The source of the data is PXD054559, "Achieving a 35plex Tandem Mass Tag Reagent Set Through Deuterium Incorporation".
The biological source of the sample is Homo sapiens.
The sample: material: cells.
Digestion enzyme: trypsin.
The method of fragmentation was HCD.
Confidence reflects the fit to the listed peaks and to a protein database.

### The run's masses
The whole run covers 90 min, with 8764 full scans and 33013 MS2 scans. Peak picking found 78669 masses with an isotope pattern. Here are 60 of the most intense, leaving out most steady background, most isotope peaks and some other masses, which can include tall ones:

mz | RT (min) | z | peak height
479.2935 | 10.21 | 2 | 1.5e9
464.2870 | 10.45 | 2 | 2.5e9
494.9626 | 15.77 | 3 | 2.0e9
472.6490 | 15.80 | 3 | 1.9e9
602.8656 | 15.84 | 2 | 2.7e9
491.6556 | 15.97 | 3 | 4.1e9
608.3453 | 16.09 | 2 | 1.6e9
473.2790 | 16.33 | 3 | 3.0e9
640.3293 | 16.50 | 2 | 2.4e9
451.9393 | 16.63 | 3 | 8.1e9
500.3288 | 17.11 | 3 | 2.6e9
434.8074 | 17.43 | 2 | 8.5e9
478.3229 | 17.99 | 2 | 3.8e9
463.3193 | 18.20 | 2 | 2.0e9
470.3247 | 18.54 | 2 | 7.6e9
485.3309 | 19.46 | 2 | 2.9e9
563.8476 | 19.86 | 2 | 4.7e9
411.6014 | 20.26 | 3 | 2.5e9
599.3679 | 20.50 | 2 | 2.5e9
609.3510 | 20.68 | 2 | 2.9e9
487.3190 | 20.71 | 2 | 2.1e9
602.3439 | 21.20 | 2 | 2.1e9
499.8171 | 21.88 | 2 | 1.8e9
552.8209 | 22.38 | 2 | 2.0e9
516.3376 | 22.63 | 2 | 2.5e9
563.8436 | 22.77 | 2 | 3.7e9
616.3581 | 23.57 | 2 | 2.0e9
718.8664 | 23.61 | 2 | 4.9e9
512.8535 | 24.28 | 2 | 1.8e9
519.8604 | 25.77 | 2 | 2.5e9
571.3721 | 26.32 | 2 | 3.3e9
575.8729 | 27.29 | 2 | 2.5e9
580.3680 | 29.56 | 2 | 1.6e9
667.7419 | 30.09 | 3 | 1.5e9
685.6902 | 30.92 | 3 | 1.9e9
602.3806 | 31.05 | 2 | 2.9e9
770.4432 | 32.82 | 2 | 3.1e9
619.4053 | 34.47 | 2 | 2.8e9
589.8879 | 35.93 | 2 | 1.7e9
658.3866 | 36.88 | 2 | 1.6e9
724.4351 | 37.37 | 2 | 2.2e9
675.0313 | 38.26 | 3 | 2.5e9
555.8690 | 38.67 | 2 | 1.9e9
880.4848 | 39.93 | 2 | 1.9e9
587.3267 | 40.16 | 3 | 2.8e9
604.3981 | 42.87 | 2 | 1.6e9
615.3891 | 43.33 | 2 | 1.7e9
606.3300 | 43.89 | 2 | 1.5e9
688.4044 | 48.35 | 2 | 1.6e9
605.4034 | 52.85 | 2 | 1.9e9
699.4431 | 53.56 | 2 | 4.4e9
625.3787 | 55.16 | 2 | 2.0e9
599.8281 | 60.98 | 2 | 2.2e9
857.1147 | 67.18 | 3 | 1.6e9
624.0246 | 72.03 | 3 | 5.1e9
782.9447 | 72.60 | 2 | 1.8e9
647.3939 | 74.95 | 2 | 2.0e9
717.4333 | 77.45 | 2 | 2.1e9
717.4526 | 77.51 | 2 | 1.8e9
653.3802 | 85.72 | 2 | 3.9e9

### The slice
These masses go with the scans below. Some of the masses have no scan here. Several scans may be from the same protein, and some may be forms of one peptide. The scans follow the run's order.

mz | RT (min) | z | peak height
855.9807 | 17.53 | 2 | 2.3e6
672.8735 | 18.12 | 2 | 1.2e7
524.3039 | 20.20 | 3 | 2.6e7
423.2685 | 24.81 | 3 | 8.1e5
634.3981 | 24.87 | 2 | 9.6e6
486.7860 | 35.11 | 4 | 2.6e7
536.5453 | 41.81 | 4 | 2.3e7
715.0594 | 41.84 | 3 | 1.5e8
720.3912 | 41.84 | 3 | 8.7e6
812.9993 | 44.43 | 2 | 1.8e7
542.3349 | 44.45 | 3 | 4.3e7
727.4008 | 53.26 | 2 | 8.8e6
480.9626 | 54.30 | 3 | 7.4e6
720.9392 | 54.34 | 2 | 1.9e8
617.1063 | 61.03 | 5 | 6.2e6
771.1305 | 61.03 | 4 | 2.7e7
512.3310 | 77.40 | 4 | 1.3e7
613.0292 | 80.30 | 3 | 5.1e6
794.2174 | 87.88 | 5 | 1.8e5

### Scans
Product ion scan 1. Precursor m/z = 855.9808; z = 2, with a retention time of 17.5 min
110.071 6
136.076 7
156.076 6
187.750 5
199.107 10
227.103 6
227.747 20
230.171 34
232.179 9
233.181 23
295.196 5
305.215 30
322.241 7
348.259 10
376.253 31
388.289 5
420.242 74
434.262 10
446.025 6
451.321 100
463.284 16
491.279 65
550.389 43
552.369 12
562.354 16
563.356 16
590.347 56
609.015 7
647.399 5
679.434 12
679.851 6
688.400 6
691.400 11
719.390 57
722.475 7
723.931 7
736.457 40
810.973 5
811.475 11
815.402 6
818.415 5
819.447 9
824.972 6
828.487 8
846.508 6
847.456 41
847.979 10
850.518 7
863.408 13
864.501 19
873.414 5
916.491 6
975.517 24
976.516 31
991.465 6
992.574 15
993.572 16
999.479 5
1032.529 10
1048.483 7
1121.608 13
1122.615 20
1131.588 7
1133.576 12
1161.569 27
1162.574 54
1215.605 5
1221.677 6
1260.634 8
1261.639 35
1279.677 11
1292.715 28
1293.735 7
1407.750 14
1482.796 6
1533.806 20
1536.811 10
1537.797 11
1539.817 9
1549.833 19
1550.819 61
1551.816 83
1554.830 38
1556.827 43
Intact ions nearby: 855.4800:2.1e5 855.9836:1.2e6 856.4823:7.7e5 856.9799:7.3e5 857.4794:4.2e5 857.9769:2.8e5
Sequence: [+304.2071]-DAVEQQGEVK[+304.2071]
Posterior probability: 99%
Marked peaks: 305.22 (whole tag), 420.24 (b1), 451.32 (y1), 463.28 (a2), 491.28 (b2), 550.39 (y2), 562.35 (a3), 590.35 (b3), 679.43 (y3), 691.40 (a4), 719.39 (b4), 736.46 (y4), 846.51 (y5-H2O), 847.46 (b5), 864.50 (y5), 975.52 (b6), 992.57 (y6), 993.57 (y6 isotope), 1032.53 (b7), 1121.61 (y7), 1133.58 (a8), 1161.57 (b8), 1260.63 (b9)

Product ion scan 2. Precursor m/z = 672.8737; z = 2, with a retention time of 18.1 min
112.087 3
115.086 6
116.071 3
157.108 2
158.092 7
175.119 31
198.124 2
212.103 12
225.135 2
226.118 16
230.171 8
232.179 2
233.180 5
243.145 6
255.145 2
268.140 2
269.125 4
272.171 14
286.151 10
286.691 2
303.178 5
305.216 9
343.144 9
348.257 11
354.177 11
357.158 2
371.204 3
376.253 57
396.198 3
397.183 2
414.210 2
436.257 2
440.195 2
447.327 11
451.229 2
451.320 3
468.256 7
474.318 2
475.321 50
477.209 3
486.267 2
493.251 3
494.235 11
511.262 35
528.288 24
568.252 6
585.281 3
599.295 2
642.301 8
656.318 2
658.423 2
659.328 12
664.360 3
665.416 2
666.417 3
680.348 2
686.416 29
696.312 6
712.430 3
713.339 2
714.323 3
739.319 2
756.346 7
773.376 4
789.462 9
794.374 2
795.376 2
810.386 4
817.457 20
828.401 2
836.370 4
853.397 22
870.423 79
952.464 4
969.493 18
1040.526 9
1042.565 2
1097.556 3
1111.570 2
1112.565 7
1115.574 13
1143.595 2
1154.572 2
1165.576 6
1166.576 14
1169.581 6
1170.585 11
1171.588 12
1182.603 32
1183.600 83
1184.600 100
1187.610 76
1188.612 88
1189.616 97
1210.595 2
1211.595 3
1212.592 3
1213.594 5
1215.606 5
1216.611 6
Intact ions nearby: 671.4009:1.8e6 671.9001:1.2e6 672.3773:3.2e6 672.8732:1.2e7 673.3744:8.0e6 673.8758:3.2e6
Sequence: [+304.2071]-AVPNMPQQR
Posterior probability: 99%
Marked peaks: 112.09 (Imm-R-NH3), 157.11 (y1-H2O), 158.09 (y1-NH3), 175.12 (y1), 286.15 (y2-NH3), 303.18 (y2), 305.22 (whole tag), 343.14 (int. PNM), 348.26 (a1), 354.18 (int. PQQ), 357.16 (int. MPQ), 376.25 (b1), 414.21 (y3-NH3), 440.20 (int. PNMP), 447.33 (a2), 475.32 (b2), 511.26 (y4-NH3), 528.29 (y4), 568.25 (int. PNMPQ), 642.30 (y5-NH3), 658.42 (a4), 659.33 (y5), 664.36 (p-NH3++), 686.42 (b4), 696.31 (int. PNMPQQ), 756.35 (y6-NH3), 773.38 (y6), 789.46 (a5), 817.46 (b5), 853.40 (y7-NH3), 870.42 (y7), 952.46 (y8-NH3), 969.49 (y8), 1042.57 (b7)

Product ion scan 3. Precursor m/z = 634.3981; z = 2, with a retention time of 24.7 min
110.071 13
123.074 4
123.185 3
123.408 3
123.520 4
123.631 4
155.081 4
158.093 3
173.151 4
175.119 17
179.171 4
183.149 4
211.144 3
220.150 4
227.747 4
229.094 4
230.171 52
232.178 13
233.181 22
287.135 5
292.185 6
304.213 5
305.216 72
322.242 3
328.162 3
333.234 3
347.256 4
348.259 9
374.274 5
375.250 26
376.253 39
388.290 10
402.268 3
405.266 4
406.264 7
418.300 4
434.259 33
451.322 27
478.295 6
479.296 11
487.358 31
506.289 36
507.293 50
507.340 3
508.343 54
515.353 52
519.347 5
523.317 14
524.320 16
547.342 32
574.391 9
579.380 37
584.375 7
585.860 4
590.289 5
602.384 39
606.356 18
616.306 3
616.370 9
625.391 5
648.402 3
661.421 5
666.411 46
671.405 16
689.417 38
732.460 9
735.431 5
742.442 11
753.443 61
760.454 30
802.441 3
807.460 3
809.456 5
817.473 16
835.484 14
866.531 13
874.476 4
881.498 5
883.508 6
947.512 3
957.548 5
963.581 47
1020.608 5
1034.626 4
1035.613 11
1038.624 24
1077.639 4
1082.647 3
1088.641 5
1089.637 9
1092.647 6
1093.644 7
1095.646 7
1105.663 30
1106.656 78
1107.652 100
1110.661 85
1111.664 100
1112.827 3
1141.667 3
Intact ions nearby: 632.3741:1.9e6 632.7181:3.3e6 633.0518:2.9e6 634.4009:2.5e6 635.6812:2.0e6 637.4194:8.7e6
Sequence: [+304.2071]-PLSSAGK[+304.2071]
Posterior probability: 99%
Marked peaks: 305.22 (whole tag), 374.27 (a1), 402.27 (b1), 451.32 (y1), 487.36 (a2), 508.34 (y2), 515.35 (b2), 574.39 (a3), 579.38 (y3), 584.38 (b3-H2O), 602.38 (b3), 625.39 (p-H2O++), 648.40 (y4-H2O), 661.42 (a4), 666.41 (y4), 671.41 (b4-H2O), 689.42 (b4), 732.46 (a5), 735.43 (y5-H2O), 742.44 (b5-H2O), 753.44 (y5), 760.45 (b5), 817.47 (b6), 866.53 (y6)

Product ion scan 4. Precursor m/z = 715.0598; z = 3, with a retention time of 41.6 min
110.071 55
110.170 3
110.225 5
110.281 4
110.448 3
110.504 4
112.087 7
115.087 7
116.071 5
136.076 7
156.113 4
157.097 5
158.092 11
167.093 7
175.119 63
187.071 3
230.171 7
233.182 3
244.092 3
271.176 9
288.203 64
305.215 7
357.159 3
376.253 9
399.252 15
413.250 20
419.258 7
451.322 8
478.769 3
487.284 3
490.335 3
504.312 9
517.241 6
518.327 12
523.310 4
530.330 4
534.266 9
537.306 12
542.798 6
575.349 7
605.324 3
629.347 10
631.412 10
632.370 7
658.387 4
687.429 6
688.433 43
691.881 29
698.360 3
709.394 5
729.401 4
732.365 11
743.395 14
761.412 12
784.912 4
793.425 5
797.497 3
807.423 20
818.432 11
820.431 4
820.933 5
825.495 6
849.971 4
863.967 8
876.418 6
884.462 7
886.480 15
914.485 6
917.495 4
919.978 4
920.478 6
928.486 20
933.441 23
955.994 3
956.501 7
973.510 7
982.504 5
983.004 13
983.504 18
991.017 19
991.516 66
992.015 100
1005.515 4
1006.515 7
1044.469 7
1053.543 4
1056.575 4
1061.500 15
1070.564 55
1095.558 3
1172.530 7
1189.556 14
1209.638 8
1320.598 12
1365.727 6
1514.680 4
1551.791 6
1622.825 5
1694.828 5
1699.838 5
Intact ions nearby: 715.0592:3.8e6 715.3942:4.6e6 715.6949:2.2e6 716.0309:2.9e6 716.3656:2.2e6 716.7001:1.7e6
Sequence: [+304.2071]-AQAGEGVRPSPMQLELR
Posterior probability: 99%
Marked peaks: 112.09 (Imm-R-NH3), 157.10 (int. GV), 158.09 (y1-NH3), 175.12 (y1), 187.07 (int. GE), 244.09 (int. GEG), 271.18 (y2-NH3), 288.20 (y2), 305.22 (whole tag), 357.16 (int. PMQ), 376.25 (b1), 487.28 (b2-NH3), 504.31 (b2), 530.33 (y4), 537.31 (b8++), 575.35 (b3), 605.32 (y10-NH3++), 629.35 (b10++), 632.37 (b4), 658.39 (y5), 691.88 (y12++), 743.40 (b12++), 761.41 (b5), 784.91 (y14++), 807.42 (b13++), 818.43 (b6), 820.43 (y15++), 820.93 (y15++ isotope), 863.97 (b14++), 884.46 (y16++), 886.48 (y7), 917.50 (b7), 919.98 (b15-NH3++), 920.48 (b15-NH3++ isotope), 928.49 (b15++), 973.51 (y8), 1053.54 (y9-NH3), 1056.58 (b8-NH3), 1070.56 (y9), 1209.64 (y10-NH3), 1365.73 (y12-NH3), 1551.79 (y14-NH3), 1622.83 (y15-NH3)

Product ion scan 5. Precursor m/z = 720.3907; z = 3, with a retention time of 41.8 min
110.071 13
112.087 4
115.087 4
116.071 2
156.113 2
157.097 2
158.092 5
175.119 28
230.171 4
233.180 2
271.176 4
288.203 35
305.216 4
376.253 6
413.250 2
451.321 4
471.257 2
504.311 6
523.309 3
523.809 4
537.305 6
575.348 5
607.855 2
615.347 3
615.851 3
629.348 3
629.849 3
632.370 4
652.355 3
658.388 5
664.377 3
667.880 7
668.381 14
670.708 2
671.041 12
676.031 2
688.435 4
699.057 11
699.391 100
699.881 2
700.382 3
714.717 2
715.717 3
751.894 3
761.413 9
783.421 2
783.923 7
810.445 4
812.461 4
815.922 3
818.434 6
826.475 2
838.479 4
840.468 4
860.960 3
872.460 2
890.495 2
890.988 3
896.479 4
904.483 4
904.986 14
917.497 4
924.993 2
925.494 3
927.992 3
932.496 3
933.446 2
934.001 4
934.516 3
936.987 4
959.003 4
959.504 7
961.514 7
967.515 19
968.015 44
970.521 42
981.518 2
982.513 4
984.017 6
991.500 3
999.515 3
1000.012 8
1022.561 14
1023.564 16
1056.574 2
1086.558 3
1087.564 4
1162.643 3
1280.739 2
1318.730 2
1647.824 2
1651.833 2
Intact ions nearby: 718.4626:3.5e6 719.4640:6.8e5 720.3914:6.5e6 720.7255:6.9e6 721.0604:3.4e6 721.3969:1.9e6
Relative to scan 4, the neutral mass is about 15.99 Da heavier. The peaks in common include that scan's b5, b6, b7, b8++, b10++, y1, y2 and y5. Moved by the same mass, divided by the ion's charge: scan 4's y9 to 1086.56, y12++ to 699.88.
Sequence: [+304.2071]-AQAGEGVRPSPM[+15.9949]QLELR
Posterior probability: 98%
Marked peaks: 112.09 (Imm-R-NH3), 158.09 (y1-NH3), 175.12 (y1), 271.18 (y2-NH3), 288.20 (y2), 305.22 (whole tag), 376.25 (b1), 504.31 (b2), 537.31 (b8++), 575.35 (b3), 615.35 (b4-NH3), 629.35 (b10++), 629.85 (b10++ isotope), 632.37 (b4), 658.39 (y5), 667.88 (y12-CH4SO++), 699.06 (p-CH4SO+++), 699.88 (y12++), 700.38 (y12++ isotope), 714.72 (p-NH3+++), 761.41 (b5), 818.43 (b6), 838.48 (y7-CH4SO), 917.50 (b7), 984.02 (b16-H2O++), 1022.56 (y9-CH4SO), 1023.56 (y9-CH4SO isotope), 1056.57 (b8-NH3), 1086.56 (y9), 1087.56 (y9 isotope)

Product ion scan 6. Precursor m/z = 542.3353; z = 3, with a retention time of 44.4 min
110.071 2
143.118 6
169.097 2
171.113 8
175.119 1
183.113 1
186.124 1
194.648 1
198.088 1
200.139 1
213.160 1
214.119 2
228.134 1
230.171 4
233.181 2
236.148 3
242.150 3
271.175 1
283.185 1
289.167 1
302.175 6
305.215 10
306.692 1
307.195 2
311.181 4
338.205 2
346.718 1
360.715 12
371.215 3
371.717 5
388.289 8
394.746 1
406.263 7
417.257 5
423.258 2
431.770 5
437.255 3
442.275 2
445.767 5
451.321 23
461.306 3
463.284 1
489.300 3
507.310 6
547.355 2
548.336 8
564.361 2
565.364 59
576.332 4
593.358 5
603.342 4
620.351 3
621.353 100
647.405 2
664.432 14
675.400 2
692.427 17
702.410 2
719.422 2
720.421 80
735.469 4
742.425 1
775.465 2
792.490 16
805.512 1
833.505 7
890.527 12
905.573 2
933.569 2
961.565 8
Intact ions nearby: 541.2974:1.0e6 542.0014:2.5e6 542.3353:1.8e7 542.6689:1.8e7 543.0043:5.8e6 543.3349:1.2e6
Sequence: [+304.2071]-TTNVLGAVNK[+304.2071]
Posterior probability: 99%
Marked peaks: 143.12 (int. LG-CO), 171.11 (int. LG), 186.12 (int. NV-CO), 213.16 (int. VL), 214.12 (int. NV), 228.13 (int. GAV), 242.15 (int. LGA), 283.19 (y2++), 305.22 (whole tag), 406.26 (b1), 451.32 (y1), 489.30 (b2-H2O), 507.31 (b2), 547.36 (y2-H2O), 548.34 (y2-NH3), 565.36 (y2), 593.36 (a3), 603.34 (b3-H2O), 621.35 (b3), 647.41 (y3-NH3), 664.43 (y3), 692.43 (a4), 702.41 (b4-H2O), 720.42 (b4), 735.47 (y4), 775.47 (y5-NH3), 792.49 (y5), 805.51 (a5), 833.51 (b5), 890.53 (b6), 905.57 (y6), 933.57 (a7), 961.57 (b7)

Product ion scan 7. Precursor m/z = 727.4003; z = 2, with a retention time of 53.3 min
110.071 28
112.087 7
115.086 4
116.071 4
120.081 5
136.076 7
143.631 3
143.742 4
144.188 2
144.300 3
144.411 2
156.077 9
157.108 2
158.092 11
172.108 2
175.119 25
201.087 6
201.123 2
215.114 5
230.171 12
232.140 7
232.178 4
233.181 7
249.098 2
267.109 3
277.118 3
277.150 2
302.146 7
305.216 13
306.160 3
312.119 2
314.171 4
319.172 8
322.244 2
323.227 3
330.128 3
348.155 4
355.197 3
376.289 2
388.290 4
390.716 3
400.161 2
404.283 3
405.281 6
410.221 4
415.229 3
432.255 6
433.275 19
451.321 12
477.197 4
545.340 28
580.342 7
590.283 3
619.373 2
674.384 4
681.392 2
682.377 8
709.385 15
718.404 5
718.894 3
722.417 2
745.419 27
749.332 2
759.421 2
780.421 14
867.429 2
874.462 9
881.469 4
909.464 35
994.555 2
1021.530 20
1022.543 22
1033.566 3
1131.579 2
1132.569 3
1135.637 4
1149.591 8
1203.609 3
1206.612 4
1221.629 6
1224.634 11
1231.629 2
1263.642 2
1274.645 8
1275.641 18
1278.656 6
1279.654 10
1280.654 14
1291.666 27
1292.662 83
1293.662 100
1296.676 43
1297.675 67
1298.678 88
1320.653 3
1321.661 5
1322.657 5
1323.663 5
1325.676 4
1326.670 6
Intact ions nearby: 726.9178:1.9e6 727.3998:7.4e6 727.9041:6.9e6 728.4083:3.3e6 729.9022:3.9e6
Sequence: [+304.2071]-QFEAELLSGR
Posterior probability: 99%
Marked peaks: 112.09 (Imm-R-NH3), 120.08 (Imm-F), 157.11 (y1-H2O), 158.09 (y1-NH3), 175.12 (y1), 215.11 (y2-NH3), 232.14 (y2), 302.15 (y3-NH3), 305.22 (whole tag), 312.12 (int. EAE-H2O), 314.17 (int. AEL), 319.17 (y3), 330.13 (int. EAE), 348.16 (int. FEA), 405.28 (a1), 415.23 (y4-NH3), 432.26 (y4), 433.28 (b1), 477.20 (int. FEAE), 545.34 (y5), 580.34 (b2), 674.38 (y6), 681.39 (a3), 709.39 (b3), 718.89 (p-NH3++), 745.42 (y7), 780.42 (b4), 874.46 (y8), 881.47 (a5), 909.46 (b5), 994.56 (a6), 1021.53 (y9), 1022.54 (b6), 1135.64 (b7)

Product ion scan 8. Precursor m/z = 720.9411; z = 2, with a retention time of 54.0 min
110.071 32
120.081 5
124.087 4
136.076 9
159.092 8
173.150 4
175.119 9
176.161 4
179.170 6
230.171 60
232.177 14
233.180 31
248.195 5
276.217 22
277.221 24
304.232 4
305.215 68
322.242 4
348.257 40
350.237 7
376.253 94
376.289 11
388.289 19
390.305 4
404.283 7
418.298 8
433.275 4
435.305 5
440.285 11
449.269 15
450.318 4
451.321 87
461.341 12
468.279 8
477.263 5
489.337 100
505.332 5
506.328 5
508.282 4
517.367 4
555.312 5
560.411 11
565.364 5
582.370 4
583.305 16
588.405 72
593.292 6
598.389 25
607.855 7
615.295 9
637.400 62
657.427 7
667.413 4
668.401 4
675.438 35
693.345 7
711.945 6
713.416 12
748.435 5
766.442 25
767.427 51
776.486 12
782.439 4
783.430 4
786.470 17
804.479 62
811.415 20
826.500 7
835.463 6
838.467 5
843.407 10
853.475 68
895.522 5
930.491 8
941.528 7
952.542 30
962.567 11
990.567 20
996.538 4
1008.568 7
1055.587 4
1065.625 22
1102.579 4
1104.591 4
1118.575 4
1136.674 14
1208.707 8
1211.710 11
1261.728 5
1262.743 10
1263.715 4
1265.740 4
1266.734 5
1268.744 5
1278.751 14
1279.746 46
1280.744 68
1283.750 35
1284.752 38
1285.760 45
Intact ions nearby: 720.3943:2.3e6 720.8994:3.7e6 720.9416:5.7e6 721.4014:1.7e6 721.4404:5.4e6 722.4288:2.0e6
Sequence: [+304.2071]-ALVSEWK[+304.2071]
Posterior probability: 99%
Marked peaks: 159.09 (Imm-W), 305.22 (whole tag), 348.26 (a1), 376.25 (b1), 451.32 (y1), 461.34 (a2), 489.34 (b2), 560.41 (a3), 588.41 (b3), 637.40 (y2), 657.43 (b4-H2O), 675.44 (b4), 748.44 (y3-H2O), 766.44 (y3), 776.49 (a5), 786.47 (b5-H2O), 804.48 (b5), 835.46 (y4-H2O), 853.48 (y4), 952.54 (y5), 962.57 (a6), 990.57 (b6), 1065.63 (y6)

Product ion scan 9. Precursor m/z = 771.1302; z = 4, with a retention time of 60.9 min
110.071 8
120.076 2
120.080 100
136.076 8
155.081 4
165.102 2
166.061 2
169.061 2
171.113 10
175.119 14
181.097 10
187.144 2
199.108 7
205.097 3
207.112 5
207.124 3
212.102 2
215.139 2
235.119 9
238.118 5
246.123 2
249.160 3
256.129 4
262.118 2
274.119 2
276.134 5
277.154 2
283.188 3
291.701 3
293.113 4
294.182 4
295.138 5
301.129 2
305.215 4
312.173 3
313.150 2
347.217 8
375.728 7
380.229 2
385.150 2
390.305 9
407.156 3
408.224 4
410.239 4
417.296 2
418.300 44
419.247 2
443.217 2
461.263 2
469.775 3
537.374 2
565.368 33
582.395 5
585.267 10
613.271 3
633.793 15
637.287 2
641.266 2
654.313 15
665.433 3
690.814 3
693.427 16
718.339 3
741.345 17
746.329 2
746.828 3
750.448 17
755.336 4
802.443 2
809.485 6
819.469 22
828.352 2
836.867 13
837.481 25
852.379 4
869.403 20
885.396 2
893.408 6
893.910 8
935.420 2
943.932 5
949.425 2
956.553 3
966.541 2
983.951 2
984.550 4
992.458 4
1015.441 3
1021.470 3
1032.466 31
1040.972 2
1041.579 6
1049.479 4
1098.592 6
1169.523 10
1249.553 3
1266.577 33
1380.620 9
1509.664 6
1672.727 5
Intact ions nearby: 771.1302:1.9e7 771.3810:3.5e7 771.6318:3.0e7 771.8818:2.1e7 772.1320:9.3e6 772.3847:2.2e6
Sequence: [+304.2071]-IFQGSFGGPTLYENPHYQSPNMHR
Posterior probability: 99%
Marked peaks: 110.07 (Imm-H), 120.08 (Imm-F), 136.08 (Imm-Y), 155.08 (int. GP), 171.11 (int. PT-CO), 175.12 (y1), 181.10 (int. PT-H2O), 187.14 (int. TL-CO), 199.11 (int. PT), 205.10 (int. FG), 207.12 (int. PH-CO), 212.10 (int. NP), 215.14 (int. TL), 235.12 (int. PH), 238.12 (int. GPT-H2O), 249.16 (int. LY-CO), 256.13 (int. GPT), 262.12 (int. FGG), 276.13 (int. FQ), 277.15 (int. LY), 293.11 (int. YE), 295.14 (int. QSP-H2O), 301.13 (int. HY), 305.22 (whole tag), 313.15 (int. QSP), 390.31 (a1), 407.16 (int. YEN), 418.30 (b1), 443.22 (y3), 537.37 (a2), 565.37 (b2), 585.27 (y9++), 613.27 (int. PHYQS), 633.79 (y10++), 637.29 (y5-NH3), 654.31 (y5), 665.43 (a3), 690.81 (y11++), 693.43 (b3), 718.34 (int. PTLYEN), 741.35 (y6), 746.33 (y12-H2O++), 746.83 (y12-NH3++), 750.45 (b4), 755.34 (y12++), 809.49 (a5), 819.47 (b5-H2O), 828.35 (y13-NH3++), 836.87 (y13++), 837.48 (b5), 852.38 (y7-NH3), 869.40 (y7), 893.41 (y14++), 893.91 (y14++ isotope), 935.42 (y15-NH3++), 943.93 (y15++), 956.55 (a6), 966.54 (b6-H2O), 983.95 (y16-NH3++), 984.55 (b6), 992.46 (y16++), 1015.44 (y8-NH3), 1032.47 (y8), 1040.97 (y18-NH3++), 1049.48 (y18++), 1098.59 (b8), 1169.52 (y9), 1249.55 (y10-NH3), 1266.58 (y10), 1380.62 (y11), 1509.66 (y12), 1672.73 (y13)

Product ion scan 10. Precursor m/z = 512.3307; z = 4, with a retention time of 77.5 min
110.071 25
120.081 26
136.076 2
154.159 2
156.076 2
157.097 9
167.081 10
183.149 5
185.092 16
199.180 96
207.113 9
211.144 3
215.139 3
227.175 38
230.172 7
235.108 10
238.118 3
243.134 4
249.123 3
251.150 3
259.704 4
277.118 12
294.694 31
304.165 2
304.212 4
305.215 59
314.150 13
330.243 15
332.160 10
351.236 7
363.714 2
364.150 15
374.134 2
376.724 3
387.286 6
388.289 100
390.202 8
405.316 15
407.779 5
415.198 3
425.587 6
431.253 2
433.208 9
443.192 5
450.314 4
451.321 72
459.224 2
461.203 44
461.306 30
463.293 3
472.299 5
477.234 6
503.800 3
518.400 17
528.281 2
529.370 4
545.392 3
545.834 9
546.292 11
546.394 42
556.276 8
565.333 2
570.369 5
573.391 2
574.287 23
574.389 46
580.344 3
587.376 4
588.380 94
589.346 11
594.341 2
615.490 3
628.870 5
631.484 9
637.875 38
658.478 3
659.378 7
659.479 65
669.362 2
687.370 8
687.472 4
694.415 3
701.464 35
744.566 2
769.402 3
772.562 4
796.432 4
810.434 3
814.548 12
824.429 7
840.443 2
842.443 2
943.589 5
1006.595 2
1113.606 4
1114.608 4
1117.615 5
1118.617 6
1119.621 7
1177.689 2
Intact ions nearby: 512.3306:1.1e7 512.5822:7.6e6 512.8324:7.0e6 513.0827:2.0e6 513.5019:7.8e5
Sequence: ILK[+304.2071]LPSFELLHK[+304.2071]
Posterior probability: 99%
Marked peaks: 110.07 (Imm-H), 120.08 (Imm-F), 157.10 (int. PS-CO), 167.08 (int. PS-H2O), 183.15 (int. LP-CO), 185.09 (int. PS), 199.18 (a2), 207.11 (int. SF-CO), 211.14 (int. LP), 215.14 (int. EL-CO), 227.18 (b2), 235.11 (int. SF), 243.13 (int. EL), 249.12 (int. FE-CO), 251.15 (int. LH), 277.12 (int. FE), 294.69 (y2++), 305.22 (whole tag), 314.15 (int. PSF-H2O), 330.24 (b3++), 332.16 (int. PSF), 351.24 (y3++), 364.15 (int. SFE), 390.20 (int. FEL), 407.78 (y4++), 425.59 (y8+++), 451.32 (y1), 461.20 (int. PSFE), 463.29 (y5-H2O++), 472.30 (y5++), 477.23 (int. SFEL), 518.40 (int. LK[+304.2071]-CO), 545.83 (y6++), 546.39 (int. LK[+304.2071]), 570.37 (y2-H2O), 574.29 (int. PSFEL), 580.34 (y7-H2O++), 588.38 (y2), 589.35 (y7++), 628.87 (y8-H2O++), 631.48 (a3), 637.88 (y8++), 659.48 (b3), 687.37 (int. PSFELL), 694.42 (y9++), 701.46 (y3), 744.57 (a4), 772.56 (b4), 814.55 (y4), 943.59 (y5), 1177.69 (y7)

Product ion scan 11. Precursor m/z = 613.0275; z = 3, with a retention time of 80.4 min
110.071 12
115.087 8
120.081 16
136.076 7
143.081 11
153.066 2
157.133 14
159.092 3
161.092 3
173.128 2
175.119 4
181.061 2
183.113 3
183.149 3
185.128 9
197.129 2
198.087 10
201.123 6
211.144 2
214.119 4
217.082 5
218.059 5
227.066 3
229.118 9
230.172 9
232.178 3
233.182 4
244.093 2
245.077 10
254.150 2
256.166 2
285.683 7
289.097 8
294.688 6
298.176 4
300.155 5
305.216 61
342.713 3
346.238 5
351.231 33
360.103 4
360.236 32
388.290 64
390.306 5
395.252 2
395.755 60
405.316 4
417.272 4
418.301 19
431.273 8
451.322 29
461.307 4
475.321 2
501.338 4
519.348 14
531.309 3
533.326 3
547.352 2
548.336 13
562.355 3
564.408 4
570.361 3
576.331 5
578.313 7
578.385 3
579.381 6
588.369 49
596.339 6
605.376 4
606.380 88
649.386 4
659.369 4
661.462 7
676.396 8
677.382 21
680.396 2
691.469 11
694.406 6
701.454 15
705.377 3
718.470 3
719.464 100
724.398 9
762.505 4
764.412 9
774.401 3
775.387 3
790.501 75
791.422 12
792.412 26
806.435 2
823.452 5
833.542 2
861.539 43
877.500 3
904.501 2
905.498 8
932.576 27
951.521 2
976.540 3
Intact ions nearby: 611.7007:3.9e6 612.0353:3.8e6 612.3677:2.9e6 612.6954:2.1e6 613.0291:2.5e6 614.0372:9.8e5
Sequence: [+304.2071]-LTSLAAALDEN[-17.0265]K[+304.2071]
Posterior probability: 75%
Marked peaks: 115.09 (int. AA-CO), 143.08 (int. AA), 157.13 (int. LA-CO), 173.13 (int. SL-CO), 183.11 (int. SL-H2O), 185.13 (int. LA), 201.12 (int. SL), 214.12 (int. AAA), 217.08 (int. DE-CO), 227.07 (int. EN[-17.0265]), 229.12 (int. LD), 245.08 (int. DE), 256.17 (int. LAA), 300.16 (int. ALD), 305.22 (whole tag), 390.31 (a1), 418.30 (b1), 451.32 (y1), 501.34 (b2-H2O), 519.35 (b2), 531.31 (y2-NH3), 548.34 (y2), 578.39 (a3), 588.37 (b3-H2O), 606.38 (b3), 659.37 (y3-H2O), 677.38 (y3), 691.47 (a4), 701.45 (b4-H2O), 719.46 (b4), 762.51 (a5), 774.40 (y4-H2O), 775.39 (y4-NH3), 790.50 (b5), 792.41 (y4), 833.54 (a6), 861.54 (b6), 905.50 (y5), 932.58 (b7), 976.54 (y6)

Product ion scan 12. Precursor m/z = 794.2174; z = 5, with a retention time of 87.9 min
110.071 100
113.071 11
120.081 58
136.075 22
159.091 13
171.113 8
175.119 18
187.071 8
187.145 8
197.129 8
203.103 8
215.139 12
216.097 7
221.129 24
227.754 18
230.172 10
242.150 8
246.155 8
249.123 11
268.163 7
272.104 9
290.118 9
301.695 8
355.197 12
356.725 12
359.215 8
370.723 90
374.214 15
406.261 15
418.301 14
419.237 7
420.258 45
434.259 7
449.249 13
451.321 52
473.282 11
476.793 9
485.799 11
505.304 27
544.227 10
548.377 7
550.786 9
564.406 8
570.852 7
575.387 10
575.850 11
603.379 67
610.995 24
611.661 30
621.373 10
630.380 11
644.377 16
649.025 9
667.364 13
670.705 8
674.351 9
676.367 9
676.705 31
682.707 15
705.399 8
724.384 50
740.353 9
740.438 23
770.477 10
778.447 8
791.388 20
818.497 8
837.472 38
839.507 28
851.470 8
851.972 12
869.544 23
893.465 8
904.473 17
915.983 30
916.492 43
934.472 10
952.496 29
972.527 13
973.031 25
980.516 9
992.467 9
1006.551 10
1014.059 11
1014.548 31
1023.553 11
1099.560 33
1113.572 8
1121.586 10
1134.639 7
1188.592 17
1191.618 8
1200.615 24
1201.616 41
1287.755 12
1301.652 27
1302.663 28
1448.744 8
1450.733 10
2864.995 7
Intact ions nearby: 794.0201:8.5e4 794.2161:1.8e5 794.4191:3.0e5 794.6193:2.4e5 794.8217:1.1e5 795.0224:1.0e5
Sequence: [+304.2071]-LGQHVPTLHPTSEELTIAGMTFTTFDLGGHVQAR picked at isotope +1
Posterior probability: 99%
Marked peaks: 110.07 (Imm-H), 120.08 (Imm-F), 171.11 (int. LG), 175.12 (y1), 187.15 (int. TL-CO), 197.13 (int. VP), 203.10 (int. TT), 215.14 (int. TL), 221.13 (int. TF-CO), 242.15 (int. IAG), 246.16 (y2), 249.12 (int. TF), 272.10 (int. GMT-H2O), 290.12 (int. GMT), 370.72 (b4++), 374.21 (y3), 418.30 (b1), 419.24 (y8++), 420.26 (b5++), 449.25 (int. PTLH), 473.28 (y4), 544.23 (int. PTSEE), 575.39 (a3), 575.85 (b8++), 603.38 (b3), 611.00 (b14+++), 644.38 (b9++), 667.36 (y6), 724.38 (y7), 740.44 (b4), 837.47 (y8), 839.51 (b5), 851.47 (b13++), 851.97 (b13++ isotope), 915.98 (b14++), 916.49 (b14++ isotope), 934.47 (y9-H2O), 952.50 (y9), 972.53 (b15++), 973.03 (b15++ isotope), 1014.06 (b16-H2O++), 1014.55 (b16-NH3++), 1099.56 (y10), 1188.59 (y22-H2O++), 1200.62 (y11), 1201.62 (y11 isotope), 1287.76 (b9), 1301.65 (y12), 1302.66 (y12 isotope), 1448.74 (y13)

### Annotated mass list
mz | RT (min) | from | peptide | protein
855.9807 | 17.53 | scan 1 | [+304.2071]-DAVEQQGEVK[+304.2071] | LYAR
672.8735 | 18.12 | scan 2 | [+304.2071]-AVPNMPQQR | ATXN2
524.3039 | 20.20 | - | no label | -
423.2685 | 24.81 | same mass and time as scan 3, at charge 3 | [+304.2071]-PLSSAGK[+304.2071] | PDS5B
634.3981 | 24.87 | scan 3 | [+304.2071]-PLSSAGK[+304.2071] | PDS5B
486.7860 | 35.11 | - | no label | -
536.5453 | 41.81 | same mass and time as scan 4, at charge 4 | [+304.2071]-AQAGEGVRPSPMQLELR | PDXK
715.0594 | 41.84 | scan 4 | [+304.2071]-AQAGEGVRPSPMQLELR | PDXK
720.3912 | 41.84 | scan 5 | [+304.2071]-AQAGEGVRPSPM[+15.9949]QLELR | PDXK
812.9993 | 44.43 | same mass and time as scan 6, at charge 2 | [+304.2071]-TTNVLGAVNK[+304.2071] | PDS5B
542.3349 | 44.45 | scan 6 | [+304.2071]-TTNVLGAVNK[+304.2071] | PDS5B
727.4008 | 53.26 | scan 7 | [+304.2071]-QFEAELLSGR | PDXK
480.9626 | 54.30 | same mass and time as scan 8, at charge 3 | [+304.2071]-ALVSEWK[+304.2071] | DDB1
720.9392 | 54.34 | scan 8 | [+304.2071]-ALVSEWK[+304.2071] | DDB1
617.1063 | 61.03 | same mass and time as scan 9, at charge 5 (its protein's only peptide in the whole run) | [+304.2071]-IFQGSFGGPTLYENPHYQSPNMHR | BRIX1 (rests on one peptide)
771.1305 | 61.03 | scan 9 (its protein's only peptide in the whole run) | [+304.2071]-IFQGSFGGPTLYENPHYQSPNMHR | BRIX1 (rests on one peptide)
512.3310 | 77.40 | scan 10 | ILK[+304.2071]LPSFELLHK[+304.2071] | DDB1
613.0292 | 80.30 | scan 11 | [+304.2071]-LTSLAAALDEN[-17.0265]K[+304.2071] (uncertain) | LETM1, if the peptide is right
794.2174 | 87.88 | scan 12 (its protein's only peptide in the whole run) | [+304.2071]-LGQHVPTLHPTSEELTIAGMTFTTFDLGGHVQAR picked at isotope +1 | SAR1B (rests on one peptide)

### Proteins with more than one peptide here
- Scans 3 and 6: 2 peptides of Sister chromatid cohesion protein PDS5 homolog B (PDS5B, Q9NTI5). These scans cover residues 1127-1143 of its 1447 residues.
- Scans 4, 5 and 7: 2 peptides of Pyridoxal kinase (PDXK, O00764). These scans cover residues 151-160 and 276-292 of its 312 residues.
- Scans 8 and 10: 2 peptides of DNA damage-binding protein 1 (DDB1, Q16531). These scans cover residues 485-491 and 568-579 of its 1140 residues.